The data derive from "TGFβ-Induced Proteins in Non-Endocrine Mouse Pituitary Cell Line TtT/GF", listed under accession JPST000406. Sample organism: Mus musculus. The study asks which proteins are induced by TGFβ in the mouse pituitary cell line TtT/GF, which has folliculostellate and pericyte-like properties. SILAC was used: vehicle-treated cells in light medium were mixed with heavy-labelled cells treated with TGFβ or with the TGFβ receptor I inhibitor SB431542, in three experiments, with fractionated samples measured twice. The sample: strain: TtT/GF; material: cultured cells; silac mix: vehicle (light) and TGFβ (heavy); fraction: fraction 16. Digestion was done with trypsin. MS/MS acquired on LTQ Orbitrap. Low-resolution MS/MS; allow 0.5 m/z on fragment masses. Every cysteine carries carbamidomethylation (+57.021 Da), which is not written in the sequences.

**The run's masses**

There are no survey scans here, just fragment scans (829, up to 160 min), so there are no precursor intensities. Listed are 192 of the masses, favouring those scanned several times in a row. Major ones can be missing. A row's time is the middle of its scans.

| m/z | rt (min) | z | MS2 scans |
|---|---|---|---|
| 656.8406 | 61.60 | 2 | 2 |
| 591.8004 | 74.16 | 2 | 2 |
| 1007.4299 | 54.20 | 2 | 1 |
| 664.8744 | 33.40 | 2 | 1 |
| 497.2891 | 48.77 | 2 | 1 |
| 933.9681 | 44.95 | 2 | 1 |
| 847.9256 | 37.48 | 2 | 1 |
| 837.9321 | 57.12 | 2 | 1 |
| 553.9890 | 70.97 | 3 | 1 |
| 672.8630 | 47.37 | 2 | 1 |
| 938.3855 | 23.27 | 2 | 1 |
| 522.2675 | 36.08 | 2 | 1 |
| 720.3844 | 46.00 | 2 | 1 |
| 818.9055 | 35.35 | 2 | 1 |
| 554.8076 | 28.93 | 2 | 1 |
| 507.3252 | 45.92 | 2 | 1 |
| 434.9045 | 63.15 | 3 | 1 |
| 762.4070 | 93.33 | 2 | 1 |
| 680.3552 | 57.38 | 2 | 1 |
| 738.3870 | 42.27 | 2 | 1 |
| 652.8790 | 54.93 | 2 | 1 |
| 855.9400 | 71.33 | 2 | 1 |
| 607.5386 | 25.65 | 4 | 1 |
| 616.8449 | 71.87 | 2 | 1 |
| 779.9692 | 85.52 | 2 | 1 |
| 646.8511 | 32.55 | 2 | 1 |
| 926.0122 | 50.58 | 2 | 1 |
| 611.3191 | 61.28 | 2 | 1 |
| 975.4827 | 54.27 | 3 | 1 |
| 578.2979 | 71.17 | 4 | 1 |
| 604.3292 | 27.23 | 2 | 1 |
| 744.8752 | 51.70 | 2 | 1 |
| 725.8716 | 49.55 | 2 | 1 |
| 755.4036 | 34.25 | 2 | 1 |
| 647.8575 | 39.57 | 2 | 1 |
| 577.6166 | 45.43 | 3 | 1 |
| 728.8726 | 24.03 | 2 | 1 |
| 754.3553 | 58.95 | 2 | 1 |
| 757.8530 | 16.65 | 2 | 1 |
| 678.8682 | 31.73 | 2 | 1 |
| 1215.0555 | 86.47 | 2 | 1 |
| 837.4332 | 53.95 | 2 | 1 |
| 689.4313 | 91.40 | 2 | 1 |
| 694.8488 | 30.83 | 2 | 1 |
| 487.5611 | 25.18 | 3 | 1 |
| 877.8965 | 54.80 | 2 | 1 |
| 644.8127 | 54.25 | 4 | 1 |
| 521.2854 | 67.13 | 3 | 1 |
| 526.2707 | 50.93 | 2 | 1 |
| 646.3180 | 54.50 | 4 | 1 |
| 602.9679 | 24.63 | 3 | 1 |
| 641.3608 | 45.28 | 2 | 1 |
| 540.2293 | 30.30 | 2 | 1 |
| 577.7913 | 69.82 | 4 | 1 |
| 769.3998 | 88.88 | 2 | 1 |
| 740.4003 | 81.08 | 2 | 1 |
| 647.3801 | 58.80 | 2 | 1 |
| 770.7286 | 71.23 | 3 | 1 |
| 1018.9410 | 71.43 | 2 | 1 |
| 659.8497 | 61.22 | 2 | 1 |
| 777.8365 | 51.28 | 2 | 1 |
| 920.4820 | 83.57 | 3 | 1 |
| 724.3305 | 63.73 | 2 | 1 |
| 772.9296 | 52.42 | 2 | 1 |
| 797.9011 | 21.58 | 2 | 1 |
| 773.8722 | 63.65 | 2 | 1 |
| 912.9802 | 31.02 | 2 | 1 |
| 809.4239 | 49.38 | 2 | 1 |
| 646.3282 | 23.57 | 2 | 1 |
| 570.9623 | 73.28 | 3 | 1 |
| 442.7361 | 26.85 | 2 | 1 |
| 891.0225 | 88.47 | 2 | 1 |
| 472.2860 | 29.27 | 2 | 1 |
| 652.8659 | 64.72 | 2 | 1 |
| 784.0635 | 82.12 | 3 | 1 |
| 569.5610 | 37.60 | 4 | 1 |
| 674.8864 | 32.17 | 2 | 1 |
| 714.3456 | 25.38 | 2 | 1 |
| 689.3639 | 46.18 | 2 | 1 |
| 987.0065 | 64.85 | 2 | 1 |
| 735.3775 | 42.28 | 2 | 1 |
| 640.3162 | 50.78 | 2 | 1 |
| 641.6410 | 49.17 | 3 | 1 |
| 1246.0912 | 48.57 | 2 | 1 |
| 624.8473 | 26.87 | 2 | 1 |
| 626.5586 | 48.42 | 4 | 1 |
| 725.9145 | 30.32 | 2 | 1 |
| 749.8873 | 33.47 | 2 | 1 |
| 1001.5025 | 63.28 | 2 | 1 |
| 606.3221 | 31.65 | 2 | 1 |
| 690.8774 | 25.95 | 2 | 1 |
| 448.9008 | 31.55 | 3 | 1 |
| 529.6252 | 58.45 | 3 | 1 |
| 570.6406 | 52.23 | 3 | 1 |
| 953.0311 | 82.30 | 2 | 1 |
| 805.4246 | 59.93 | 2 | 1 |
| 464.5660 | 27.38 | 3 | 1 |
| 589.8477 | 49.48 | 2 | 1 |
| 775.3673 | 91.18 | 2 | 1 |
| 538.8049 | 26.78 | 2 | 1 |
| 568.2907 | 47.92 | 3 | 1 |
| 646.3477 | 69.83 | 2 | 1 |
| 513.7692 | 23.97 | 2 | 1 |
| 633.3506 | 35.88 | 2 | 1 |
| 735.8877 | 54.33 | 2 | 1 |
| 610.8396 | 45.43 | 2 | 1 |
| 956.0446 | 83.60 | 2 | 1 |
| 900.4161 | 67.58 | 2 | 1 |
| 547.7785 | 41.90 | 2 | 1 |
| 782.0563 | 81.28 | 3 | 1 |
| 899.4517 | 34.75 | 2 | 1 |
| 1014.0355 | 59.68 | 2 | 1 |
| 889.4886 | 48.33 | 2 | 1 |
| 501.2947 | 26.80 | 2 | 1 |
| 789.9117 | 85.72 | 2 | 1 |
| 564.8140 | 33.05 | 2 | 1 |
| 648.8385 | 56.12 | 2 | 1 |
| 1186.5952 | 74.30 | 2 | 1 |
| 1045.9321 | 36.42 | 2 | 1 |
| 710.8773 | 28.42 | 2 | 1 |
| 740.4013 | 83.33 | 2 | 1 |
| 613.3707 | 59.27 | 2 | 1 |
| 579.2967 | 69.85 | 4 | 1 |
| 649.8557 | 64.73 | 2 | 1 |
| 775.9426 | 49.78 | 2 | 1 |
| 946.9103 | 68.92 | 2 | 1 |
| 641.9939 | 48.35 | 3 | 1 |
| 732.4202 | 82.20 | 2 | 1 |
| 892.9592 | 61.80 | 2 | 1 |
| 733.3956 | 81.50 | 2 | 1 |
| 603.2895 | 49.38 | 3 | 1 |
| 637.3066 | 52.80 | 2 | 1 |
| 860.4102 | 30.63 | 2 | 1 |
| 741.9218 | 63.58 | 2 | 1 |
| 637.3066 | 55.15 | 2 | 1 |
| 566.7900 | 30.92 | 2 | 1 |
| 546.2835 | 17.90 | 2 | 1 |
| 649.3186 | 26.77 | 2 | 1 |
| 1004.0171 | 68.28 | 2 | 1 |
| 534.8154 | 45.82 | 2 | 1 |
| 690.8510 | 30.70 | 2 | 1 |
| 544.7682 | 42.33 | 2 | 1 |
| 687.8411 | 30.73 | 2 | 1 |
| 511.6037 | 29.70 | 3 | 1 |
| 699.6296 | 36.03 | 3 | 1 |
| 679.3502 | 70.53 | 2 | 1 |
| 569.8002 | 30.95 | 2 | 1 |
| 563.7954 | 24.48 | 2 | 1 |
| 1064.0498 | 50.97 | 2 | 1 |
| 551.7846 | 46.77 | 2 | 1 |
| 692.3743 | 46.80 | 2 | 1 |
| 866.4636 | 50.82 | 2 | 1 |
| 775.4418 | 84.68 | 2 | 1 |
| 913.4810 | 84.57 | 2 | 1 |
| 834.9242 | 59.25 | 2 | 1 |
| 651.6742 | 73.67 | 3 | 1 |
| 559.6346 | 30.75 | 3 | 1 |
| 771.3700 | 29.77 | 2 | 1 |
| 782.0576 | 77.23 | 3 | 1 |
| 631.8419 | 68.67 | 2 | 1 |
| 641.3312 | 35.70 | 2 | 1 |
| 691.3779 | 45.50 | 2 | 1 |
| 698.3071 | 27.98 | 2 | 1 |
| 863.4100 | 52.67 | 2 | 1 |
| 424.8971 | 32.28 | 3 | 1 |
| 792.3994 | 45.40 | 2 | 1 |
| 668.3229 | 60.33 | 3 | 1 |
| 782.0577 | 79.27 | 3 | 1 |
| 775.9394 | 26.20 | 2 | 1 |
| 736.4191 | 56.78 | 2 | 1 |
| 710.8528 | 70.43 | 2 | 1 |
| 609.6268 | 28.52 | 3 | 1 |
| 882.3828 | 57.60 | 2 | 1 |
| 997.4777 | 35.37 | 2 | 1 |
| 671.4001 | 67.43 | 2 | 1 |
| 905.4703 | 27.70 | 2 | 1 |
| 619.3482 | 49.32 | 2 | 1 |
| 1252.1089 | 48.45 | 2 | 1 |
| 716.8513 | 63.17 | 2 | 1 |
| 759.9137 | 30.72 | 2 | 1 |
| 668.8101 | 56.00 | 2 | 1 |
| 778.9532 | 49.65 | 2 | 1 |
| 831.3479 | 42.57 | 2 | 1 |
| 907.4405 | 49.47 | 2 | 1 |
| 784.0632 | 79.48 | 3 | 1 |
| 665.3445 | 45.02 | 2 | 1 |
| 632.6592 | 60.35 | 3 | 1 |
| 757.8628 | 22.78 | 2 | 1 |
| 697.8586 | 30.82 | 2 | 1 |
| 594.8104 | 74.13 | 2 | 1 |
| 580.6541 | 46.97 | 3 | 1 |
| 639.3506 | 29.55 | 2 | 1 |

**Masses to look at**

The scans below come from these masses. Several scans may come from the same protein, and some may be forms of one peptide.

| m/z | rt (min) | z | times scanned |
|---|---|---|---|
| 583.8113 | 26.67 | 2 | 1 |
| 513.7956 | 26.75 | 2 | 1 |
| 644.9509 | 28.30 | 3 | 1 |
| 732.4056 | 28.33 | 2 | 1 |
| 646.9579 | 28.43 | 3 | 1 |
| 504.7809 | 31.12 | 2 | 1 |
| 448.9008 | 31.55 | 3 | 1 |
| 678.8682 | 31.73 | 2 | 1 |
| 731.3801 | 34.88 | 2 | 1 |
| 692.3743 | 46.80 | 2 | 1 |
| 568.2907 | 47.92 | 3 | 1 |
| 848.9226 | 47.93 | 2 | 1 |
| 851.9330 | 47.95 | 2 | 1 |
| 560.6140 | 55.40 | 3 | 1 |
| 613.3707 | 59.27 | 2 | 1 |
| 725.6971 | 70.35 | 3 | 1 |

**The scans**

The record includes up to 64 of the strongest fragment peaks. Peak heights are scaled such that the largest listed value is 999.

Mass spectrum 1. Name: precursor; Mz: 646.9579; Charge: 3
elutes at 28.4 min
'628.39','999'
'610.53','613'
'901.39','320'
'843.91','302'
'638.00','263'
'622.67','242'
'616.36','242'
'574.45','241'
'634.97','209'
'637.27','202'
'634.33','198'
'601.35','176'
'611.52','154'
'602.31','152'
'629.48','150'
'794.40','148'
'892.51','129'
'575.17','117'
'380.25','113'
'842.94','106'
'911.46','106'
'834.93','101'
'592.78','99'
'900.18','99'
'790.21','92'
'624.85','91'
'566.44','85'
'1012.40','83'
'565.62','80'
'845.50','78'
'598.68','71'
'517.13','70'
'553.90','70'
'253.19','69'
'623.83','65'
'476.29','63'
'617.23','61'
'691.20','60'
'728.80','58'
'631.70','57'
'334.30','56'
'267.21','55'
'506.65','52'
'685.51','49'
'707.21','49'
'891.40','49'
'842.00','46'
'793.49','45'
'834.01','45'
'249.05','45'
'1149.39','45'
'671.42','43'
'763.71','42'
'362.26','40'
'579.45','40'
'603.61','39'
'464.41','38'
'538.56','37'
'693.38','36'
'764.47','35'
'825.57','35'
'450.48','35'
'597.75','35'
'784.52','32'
Best candidate: HDVMAHVHTFGHCCPK(+6)
Probability correct: 0.99
Annotated peaks: 707.21 y5; 911.46 y7; 1012.40 y8; 1149.39 y9; 575.17 y9++; 624.85 y10++; 693.38 y11++; 728.80 y12++; 794.40 y13++; 843.91 y14++; 901.39 y15++; 601.35 y15+++; 253.19 b2; 691.20 b6; 790.21 b7; 464.41 b8++; 685.51 b12++; 845.50 b14++; 566.44 y9-H2O++; 834.93 y14-H2O++; 892.51 y15-H2O++

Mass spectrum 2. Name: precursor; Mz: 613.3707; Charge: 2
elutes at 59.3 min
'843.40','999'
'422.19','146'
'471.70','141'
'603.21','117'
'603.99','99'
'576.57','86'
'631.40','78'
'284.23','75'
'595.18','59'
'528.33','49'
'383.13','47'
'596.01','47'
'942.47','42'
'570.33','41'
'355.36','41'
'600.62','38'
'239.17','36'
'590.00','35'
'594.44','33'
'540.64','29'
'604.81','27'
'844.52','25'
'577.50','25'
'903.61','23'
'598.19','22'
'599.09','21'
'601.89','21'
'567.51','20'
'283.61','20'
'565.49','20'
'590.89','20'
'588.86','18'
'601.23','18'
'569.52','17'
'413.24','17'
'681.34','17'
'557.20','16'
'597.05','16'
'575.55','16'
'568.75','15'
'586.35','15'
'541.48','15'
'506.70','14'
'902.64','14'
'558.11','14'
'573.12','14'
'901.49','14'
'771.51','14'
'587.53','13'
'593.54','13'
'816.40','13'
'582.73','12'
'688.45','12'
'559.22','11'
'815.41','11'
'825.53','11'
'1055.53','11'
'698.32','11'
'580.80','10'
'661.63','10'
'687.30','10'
Best candidate: GLLVPDHVITR(+6)
Probability correct: 0.70
Annotated peaks: 631.40 y5; 843.40 y7; 422.19 y7++; 942.47 y8; 471.70 y8++; 528.33 y9++; 284.23 b3; 383.13 b4; 595.18 b6; 355.36 a4; 844.52 y7 isotope

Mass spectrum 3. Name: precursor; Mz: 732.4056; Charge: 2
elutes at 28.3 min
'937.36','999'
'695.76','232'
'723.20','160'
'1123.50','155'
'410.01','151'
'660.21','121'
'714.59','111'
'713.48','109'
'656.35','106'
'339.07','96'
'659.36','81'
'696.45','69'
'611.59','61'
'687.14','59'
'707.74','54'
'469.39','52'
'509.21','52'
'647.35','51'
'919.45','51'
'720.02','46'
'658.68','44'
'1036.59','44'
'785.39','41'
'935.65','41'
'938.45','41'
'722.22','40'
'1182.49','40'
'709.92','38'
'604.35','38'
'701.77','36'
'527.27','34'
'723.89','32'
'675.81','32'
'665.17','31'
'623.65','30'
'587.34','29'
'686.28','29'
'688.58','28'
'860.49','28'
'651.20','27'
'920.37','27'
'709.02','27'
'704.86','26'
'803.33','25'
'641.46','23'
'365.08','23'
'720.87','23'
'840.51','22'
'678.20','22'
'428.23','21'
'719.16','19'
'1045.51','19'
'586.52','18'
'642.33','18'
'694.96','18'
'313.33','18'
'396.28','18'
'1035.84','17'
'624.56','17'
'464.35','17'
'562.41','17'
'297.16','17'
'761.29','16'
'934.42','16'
Best candidate: IGAVSVPVHNAHEK(+6)
Probability correct: 0.99
Annotated peaks: 604.35 y5; 840.51 y7; 937.36 y8; 1036.59 y9; 1123.50 y10; 675.81 y13++; 428.23 b5; 527.27 b6; 860.49 b9; 1045.51 b11; 1182.49 b12; 656.35 b13++; 919.45 y8-H2O; 410.01 b5-H2O; 509.21 b6-H2O; 938.45 y8 isotope

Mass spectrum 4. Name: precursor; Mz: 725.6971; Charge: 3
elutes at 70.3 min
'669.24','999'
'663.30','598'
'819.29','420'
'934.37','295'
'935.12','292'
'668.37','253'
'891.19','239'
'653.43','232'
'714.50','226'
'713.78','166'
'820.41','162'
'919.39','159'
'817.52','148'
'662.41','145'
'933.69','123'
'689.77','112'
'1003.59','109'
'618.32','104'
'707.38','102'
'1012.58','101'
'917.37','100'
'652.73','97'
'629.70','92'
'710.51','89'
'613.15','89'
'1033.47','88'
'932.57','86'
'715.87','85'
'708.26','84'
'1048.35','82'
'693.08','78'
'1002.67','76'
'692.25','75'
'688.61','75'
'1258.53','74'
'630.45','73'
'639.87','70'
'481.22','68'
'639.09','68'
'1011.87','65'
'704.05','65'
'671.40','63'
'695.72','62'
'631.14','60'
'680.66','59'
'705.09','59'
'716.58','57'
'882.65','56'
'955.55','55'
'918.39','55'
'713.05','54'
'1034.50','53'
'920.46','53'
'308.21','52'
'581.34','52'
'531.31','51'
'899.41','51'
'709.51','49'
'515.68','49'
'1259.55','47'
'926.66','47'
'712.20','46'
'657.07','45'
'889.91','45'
Best candidate: VAHSFNCTPIEGMLSHQLK(+6)
Probability correct: 0.99
Annotated peaks: 531.31 y4; 618.32 y5; 919.39 y8; 1048.35 y9; 581.34 y10++; 1258.53 y11; 629.70 y11++; 680.66 y12++; 817.52 y14++; 934.37 y16++; 669.24 y17+++; 308.21 b3; 917.37 b8; 955.55 b17++; 1011.87 b18++; 899.41 b8-H2O; 713.78 b13-H2O++; 891.19 y15++ or b16++; 918.39 b8 isotope; 920.46 y8 isotope; 1259.55 y11 isotope

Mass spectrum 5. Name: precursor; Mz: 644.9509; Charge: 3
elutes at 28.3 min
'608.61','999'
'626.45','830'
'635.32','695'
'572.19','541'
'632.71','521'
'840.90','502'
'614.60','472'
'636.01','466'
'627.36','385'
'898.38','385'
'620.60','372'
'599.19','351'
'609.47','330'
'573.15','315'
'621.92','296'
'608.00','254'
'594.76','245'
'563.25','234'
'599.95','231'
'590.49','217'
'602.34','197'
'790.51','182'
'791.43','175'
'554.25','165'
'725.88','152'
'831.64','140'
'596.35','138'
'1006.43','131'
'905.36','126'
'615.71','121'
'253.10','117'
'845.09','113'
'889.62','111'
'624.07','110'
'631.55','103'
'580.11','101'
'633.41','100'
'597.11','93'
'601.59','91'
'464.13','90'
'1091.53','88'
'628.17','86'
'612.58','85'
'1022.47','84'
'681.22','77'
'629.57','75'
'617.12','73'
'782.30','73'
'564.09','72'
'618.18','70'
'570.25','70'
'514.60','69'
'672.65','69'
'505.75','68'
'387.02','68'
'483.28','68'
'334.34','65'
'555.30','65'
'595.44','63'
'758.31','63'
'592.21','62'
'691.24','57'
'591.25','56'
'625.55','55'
Relative to scan 1, this peptide measures about 6.02 Da lighter. Recurring here: scan 1's b2, b6, b7 and b8++. Shifted by that mass, divided by the ion's charge: scan 1's y7 to 905.36, y8 to 1006.43, y9++ to 572.19, y10++ to 621.92, y12++ to 725.88.
Best candidate: HDVMAHVHTFGHCCPK
Probability correct: 0.99
Annotated peaks: 758.31 y6; 905.36 y7; 1006.43 y8; 572.19 y9++; 621.92 y10++; 725.88 y12++; 840.90 y14++; 898.38 y15++; 253.10 b2; 483.28 b4; 554.25 b5; 691.24 b6; 790.51 b7; 464.13 b8++; 514.60 b9++; 617.12 b11++; 563.25 y9-H2O++; 782.30 y13-H2O++; 889.62 y15-H2O++; 505.75 b9-H2O++; 608.00 b11-H2O++; 555.30 b5 isotope

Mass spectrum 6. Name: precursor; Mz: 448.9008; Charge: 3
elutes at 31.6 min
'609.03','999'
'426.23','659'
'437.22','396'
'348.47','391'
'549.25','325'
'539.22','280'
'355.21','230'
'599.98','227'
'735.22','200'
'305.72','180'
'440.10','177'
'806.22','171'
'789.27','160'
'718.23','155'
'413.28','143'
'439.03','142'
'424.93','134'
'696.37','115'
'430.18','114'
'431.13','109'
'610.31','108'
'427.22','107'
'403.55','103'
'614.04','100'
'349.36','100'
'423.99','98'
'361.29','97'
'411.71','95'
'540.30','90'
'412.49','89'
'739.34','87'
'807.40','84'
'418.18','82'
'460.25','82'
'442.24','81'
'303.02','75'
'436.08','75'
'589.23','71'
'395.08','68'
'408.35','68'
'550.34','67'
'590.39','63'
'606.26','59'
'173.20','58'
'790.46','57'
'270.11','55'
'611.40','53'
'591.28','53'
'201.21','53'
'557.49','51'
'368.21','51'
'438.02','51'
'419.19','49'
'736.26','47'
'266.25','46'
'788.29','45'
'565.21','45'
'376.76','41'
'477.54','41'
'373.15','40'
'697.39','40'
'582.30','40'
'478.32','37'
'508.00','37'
Best candidate: KSNFEEALAAHK
Probability correct: 0.99
Annotated peaks: 355.21 y3; 426.23 y4; 539.22 y5; 270.11 y5++; 610.31 y6; 305.72 y6++; 739.34 y7; 565.21 y10++; 609.03 y11++; 606.26 b5; 735.22 b6; 368.21 b6++; 806.22 b7; 403.55 b7++; 361.29 y7-H2O++; 589.23 b5-NH3; 788.29 b7-H2O; 460.25 b8++ or b4-NH3; 599.98 b11++ or y11-H2O++; 427.22 y4 isotope; 540.30 y5 isotope; 611.40 y6 isotope; 736.26 b6 isotope; 807.40 b7 isotope

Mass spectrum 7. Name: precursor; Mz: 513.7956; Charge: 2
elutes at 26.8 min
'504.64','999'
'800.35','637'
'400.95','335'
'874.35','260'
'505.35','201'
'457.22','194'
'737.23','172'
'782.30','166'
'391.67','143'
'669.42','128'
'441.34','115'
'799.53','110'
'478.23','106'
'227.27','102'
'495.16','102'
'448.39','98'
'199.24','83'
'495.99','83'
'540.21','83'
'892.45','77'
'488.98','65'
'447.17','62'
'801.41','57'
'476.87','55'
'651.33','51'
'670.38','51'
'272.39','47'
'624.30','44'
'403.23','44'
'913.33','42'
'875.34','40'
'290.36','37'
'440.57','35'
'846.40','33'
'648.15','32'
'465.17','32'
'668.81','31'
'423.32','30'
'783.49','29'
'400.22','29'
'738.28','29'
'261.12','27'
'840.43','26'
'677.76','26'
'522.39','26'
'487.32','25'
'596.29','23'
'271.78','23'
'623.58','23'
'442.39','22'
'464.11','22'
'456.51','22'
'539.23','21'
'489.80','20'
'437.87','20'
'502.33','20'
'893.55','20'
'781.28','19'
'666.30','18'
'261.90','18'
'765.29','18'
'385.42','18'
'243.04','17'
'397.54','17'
Best candidate: ILMEHIHK(+6)
Probability correct: 0.99
Annotated peaks: 403.23 y3; 540.21 y4; 669.42 y5; 800.35 y6; 400.95 y6++; 913.33 y7; 457.22 y7++; 227.27 b2; 487.32 b4; 624.30 b5; 737.23 b6; 874.35 b7; 651.33 y5-H2O; 782.30 y6-H2O; 391.67 y6-H2O++; 448.39 y7-H2O++; 199.24 a2; 596.29 a5; 846.40 a7; 504.64 precursor-H2O++; 670.38 y5 isotope; 738.28 b6 isotope; 783.49 y6-H2O isotope; 801.41 y6 isotope; 875.34 b7 isotope

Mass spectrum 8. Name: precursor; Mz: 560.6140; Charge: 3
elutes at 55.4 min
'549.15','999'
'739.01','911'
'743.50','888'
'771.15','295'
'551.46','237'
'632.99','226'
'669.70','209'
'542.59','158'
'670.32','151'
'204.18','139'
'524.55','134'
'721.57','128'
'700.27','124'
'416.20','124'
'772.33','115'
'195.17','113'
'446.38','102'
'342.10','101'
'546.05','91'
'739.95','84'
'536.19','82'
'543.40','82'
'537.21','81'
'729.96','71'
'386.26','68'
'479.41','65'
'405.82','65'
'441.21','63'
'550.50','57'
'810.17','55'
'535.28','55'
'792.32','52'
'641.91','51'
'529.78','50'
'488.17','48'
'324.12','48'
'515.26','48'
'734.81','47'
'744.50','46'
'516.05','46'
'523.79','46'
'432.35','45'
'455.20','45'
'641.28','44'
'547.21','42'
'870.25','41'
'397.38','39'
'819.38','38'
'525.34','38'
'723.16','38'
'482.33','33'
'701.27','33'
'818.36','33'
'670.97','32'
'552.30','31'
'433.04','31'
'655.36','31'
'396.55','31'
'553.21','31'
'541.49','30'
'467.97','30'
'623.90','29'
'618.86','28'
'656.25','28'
Best candidate: GHFGPINSVAFHPDGK
Probability correct: 0.99
Annotated peaks: 204.18 y2; 416.20 y4; 700.27 y6; 771.15 y7; 479.41 y9++; 641.28 y12++; 669.70 y13++; 743.50 y14++; 195.17 b2; 342.10 b3; 405.82 b8++; 632.99 b12++; 739.01 b14++; 535.28 y5-H2O; 324.12 b3-H2O; 446.38 b9-H2O++; 536.19 y10++ or y5-NH3; 701.27 y6 isotope; 772.33 y7 isotope

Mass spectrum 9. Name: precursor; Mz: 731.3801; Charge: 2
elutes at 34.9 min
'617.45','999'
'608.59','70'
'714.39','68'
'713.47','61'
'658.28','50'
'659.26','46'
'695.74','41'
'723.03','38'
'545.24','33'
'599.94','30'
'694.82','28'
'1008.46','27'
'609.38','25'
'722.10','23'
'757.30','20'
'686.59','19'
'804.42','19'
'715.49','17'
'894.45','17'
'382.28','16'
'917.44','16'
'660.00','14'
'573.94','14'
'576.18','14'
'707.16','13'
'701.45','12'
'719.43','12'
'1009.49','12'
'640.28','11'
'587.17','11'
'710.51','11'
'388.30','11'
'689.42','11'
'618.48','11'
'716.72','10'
Best candidate: LDPQNHVLYSNR(+6)
Probability correct: 0.99
Annotated peaks: 545.24 y4; 658.28 y5; 757.30 y6; 1008.46 y8; 617.45 y10++; 1009.49 y8 isotope

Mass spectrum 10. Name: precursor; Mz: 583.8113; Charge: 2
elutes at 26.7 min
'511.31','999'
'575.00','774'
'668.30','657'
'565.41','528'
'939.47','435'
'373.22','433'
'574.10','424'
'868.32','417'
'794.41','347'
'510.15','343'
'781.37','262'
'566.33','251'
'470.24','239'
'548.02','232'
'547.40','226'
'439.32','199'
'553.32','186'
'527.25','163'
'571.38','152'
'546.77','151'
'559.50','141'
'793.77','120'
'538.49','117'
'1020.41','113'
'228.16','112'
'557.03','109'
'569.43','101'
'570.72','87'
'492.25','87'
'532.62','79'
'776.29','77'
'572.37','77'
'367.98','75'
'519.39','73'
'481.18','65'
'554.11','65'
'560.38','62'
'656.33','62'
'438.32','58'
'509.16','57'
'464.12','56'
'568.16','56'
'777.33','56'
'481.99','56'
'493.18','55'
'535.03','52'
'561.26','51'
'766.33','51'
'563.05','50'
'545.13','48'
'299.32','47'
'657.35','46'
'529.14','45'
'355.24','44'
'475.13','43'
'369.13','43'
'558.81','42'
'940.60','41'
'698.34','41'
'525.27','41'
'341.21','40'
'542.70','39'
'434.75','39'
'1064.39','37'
Best candidate: LNASLSAHPEK
Probability correct: 0.99
Annotated peaks: 373.22 y3; 510.15 y4; 668.30 y6; 781.37 y7; 868.32 y8; 434.75 y8++; 939.47 y9; 470.24 y9++; 527.25 y10++; 228.16 b2; 657.35 b7; 794.41 b8; 1020.41 b10; 355.24 y3-H2O; 492.25 y4-H2O; 481.18 b5-H2O; 776.29 b8-H2O; 575.00 precursor-H2O++; 940.60 y9 isotope

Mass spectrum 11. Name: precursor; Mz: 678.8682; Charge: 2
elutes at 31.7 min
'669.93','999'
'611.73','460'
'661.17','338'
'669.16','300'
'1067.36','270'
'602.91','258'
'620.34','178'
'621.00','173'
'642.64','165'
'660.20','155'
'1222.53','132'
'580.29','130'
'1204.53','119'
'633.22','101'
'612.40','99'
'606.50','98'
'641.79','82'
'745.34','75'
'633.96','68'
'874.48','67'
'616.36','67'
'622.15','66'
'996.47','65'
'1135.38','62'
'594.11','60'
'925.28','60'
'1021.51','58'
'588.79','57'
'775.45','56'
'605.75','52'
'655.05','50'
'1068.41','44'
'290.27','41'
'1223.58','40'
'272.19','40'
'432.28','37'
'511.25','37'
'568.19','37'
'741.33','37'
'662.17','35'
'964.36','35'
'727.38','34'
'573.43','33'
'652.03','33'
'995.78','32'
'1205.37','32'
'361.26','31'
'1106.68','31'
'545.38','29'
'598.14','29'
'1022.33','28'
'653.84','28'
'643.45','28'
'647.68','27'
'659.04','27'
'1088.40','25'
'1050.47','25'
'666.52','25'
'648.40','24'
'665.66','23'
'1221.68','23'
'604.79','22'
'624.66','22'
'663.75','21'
Best candidate: K(+6)SNFEEALAAHK(+6)
Probability correct: 0.99
Annotated peaks: 290.27 y2; 361.26 y3; 432.28 y4; 545.38 y5; 616.36 y6; 745.34 y7; 874.48 y8; 1021.51 y9; 511.25 y9++; 568.19 y10++; 1222.53 y11; 611.73 y11++; 741.33 b6; 996.47 b9; 1067.36 b10; 1204.53 b11; 272.19 y2-H2O; 727.38 y7-H2O; 1050.47 b10-NH3; 602.91 b11++ or y11-H2O++; 669.93 precursor-H2O++; 1022.33 y9 isotope; 1068.41 b10 isotope; 1205.37 b11 isotope; 1223.58 y11 isotope

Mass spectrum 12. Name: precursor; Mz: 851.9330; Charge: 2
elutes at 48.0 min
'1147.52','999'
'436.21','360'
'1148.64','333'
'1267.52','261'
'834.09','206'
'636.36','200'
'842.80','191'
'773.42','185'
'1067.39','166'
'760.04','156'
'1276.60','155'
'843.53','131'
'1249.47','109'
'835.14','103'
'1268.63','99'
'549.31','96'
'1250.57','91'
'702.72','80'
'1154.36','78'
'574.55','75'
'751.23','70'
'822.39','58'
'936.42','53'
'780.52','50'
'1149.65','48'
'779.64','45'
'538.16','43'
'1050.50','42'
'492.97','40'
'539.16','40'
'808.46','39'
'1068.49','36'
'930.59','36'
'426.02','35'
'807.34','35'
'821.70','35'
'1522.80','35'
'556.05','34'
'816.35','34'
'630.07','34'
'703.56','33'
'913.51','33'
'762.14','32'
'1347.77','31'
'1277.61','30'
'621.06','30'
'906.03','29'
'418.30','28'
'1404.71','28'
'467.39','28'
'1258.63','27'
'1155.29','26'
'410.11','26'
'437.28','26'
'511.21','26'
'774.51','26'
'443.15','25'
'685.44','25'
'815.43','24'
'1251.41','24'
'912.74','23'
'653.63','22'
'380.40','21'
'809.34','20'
Best candidate: ALNGAEPNYHSLPSAR(+6)
Probability correct: 0.99
Annotated peaks: 436.21 y4; 549.31 y5; 636.36 y6; 773.42 y7; 936.42 y8; 1147.52 y10; 1276.60 y11; 1404.71 y13; 760.04 y14++; 816.35 y15++; 1067.39 b10; 1154.36 b11; 1267.52 b12; 1522.80 b15; 1258.63 y11-H2O; 410.11 b5-NH3; 538.16 b6-H2O; 1249.47 b12-H2O; 842.80 precursor-H2O++; 437.28 y4 isotope; 774.51 y7 isotope; 1068.49 b10 isotope; 1148.64 y10 isotope; 1155.29 b11 isotope; 1250.57 b12-H2O isotope; 1268.63 b12 isotope; 1277.61 y11 isotope

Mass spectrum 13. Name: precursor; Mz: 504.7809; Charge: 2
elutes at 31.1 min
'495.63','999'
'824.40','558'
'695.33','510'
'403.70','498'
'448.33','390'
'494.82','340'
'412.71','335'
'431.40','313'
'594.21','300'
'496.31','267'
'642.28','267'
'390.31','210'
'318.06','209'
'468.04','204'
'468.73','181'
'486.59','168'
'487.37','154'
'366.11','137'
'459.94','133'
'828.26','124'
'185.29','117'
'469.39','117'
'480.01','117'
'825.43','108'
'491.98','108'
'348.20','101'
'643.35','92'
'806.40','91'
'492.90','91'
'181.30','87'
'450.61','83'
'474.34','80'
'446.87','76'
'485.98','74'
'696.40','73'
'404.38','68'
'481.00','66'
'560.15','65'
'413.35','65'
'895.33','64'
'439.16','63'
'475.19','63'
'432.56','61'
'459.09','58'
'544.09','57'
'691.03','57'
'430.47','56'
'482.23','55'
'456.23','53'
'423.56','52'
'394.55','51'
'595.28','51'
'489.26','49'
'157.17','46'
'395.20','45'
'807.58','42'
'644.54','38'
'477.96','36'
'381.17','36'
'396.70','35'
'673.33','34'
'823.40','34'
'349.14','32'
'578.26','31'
Best candidate: LAETYLHR(+6)
Probability correct: 0.99
Annotated peaks: 181.30 y1; 318.06 y2; 431.40 y3; 594.21 y4; 695.33 y5; 348.20 y5++; 824.40 y6; 412.71 y6++; 895.33 y7; 448.33 y7++; 185.29 b2; 578.26 b5; 828.26 b7; 806.40 y6-H2O; 560.15 b5-H2O; 673.33 b6-H2O; 157.17 a2; 495.63 precursor-H2O++; 432.56 y3 isotope; 595.28 y4 isotope; 696.40 y5 isotope; 807.58 y6-H2O isotope; 825.43 y6 isotope

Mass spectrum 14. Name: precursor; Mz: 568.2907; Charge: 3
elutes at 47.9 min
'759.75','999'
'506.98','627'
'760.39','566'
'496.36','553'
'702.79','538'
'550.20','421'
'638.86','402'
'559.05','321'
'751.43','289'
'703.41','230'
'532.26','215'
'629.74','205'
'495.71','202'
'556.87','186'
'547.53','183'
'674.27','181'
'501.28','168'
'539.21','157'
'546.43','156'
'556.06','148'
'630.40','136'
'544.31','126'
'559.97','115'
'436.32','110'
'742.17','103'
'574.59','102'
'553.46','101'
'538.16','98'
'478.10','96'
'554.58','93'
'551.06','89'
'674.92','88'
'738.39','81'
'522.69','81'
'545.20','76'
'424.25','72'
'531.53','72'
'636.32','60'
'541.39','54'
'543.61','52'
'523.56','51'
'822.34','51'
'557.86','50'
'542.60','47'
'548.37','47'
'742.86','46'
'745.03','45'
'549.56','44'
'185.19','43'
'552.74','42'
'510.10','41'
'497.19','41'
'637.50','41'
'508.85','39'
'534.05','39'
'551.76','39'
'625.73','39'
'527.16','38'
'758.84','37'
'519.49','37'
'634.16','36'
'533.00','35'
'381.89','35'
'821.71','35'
Best candidate: ALNGAEPNYHSLPSAR(+6)
Probability correct: 0.99
Annotated peaks: 436.32 y4; 574.59 y10++; 638.86 y11++; 702.79 y13++; 759.75 y14++; 506.98 y14+++; 185.19 b2; 532.26 y5-NH3

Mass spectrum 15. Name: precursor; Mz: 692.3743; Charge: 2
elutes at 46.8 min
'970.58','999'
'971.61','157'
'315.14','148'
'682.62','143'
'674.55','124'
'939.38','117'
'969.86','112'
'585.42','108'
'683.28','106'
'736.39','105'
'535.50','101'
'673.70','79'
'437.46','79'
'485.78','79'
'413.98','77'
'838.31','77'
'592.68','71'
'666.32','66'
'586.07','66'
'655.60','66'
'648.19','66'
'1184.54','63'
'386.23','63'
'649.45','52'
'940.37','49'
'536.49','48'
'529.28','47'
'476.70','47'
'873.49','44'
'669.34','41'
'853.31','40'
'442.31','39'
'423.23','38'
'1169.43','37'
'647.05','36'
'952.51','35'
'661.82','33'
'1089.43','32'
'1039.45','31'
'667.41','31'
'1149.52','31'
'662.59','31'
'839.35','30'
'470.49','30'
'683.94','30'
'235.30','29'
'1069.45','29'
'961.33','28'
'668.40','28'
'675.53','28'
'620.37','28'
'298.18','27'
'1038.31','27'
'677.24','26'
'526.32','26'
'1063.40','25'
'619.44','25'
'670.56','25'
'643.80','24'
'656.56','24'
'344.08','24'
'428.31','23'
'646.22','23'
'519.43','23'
Best candidate: AQDVPHSLLQGGR(+6)
Probability correct: 0.99
Annotated peaks: 423.23 y4; 649.45 y6; 736.39 y7; 873.49 y8; 970.58 y9; 1069.45 y10; 535.50 y10++; 1184.54 y11; 315.14 b3; 648.19 b6; 961.33 b9; 1089.43 b10; 952.51 y9-H2O; 298.18 b3-NH3; 386.23 a4; 683.28 precursor-H2O++; 971.61 y9 isotope

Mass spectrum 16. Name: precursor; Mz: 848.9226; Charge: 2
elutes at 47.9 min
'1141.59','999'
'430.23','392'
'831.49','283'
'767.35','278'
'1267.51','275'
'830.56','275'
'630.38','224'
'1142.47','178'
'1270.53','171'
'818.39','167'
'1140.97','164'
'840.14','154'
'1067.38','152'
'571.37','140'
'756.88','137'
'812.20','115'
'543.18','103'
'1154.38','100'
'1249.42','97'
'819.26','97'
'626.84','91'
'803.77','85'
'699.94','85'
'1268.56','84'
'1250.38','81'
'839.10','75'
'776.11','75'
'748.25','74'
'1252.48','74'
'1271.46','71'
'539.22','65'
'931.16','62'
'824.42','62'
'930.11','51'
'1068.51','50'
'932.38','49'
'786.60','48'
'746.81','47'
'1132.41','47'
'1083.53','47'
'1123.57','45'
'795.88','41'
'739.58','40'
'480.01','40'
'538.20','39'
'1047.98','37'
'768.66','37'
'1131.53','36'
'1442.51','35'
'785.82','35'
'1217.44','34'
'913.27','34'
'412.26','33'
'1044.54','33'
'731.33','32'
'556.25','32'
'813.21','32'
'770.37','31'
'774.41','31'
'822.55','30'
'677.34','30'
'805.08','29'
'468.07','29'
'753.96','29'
Compared with scan 14, the neutral mass is about 6.02 Da lighter. Shifted by that mass, divided by the ion's charge: that scan's y4 to 430.23, y10++ to 571.37, y13++ to 699.94, y14++ to 756.88.
Best candidate: ALNGAEPNYHSLPSAR
Probability correct: 0.99
Annotated peaks: 430.23 y4; 543.18 y5; 630.38 y6; 1044.54 y9; 1141.59 y10; 571.37 y10++; 1270.53 y11; 699.94 y13++; 756.88 y14++; 556.25 b6; 1067.38 b10; 1154.38 b11; 1267.51 b12; 412.26 y4-H2O; 1123.57 y10-H2O; 1252.48 y11-H2O; 626.84 y11-H2O++; 538.20 b6-H2O; 539.22 b6-NH3; 1249.42 b12-H2O; 767.35 y7 or b8; 840.14 precursor-H2O++; 1068.51 b10 isotope; 1142.47 y10 isotope; 1250.38 b12-H2O isotope; 1268.56 b12 isotope; 1271.46 y11 isotope

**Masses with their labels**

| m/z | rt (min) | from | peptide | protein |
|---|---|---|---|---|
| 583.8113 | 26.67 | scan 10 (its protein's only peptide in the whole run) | LNASLSAHPEK | Klhdc4 (rests on one peptide) |
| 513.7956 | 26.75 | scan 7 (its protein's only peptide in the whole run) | ILMEHIHK(+6) | Rpl19 (rests on one peptide) |
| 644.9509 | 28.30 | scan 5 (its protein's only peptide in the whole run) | HDVMAHVHTFGHCCPK | Adsl (rests on one peptide) |
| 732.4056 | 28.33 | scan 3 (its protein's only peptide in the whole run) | IGAVSVPVHNAHEK(+6) | Vwa8 (rests on one peptide) |
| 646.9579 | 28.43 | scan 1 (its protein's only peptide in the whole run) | HDVMAHVHTFGHCCPK(+6) | Adsl (rests on one peptide) |
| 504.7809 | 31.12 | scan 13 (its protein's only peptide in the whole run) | LAETYLHR(+6) | Ddx6 (rests on one peptide) |
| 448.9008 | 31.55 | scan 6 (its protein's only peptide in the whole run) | KSNFEEALAAHK | P4hb (rests on one peptide) |
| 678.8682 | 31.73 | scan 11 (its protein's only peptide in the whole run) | K(+6)SNFEEALAAHK(+6) | P4hb (rests on one peptide) |
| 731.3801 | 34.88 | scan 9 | LDPQNHVLYSNR(+6) | Stip1 |
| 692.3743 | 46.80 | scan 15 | AQDVPHSLLQGGR(+6) | Nes |
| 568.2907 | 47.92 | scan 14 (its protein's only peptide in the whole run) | ALNGAEPNYHSLPSAR(+6) | Lamtor1 (rests on one peptide) |
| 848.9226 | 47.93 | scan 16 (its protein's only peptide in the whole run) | ALNGAEPNYHSLPSAR | Lamtor1 (rests on one peptide) |
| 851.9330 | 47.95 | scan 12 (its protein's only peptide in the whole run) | ALNGAEPNYHSLPSAR(+6) | Lamtor1 (rests on one peptide) |
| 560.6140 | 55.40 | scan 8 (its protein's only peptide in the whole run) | GHFGPINSVAFHPDGK | Eif3i (rests on one peptide) |
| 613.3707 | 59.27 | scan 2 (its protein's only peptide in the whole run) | GLLVPDHVITR(+6) (uncertain) | Ak4, if the peptide is right (rests on one peptide) |
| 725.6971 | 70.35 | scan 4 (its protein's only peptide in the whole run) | VAHSFNCTPIEGMLSHQLK(+6) | Pa2g4 (rests on one peptide) |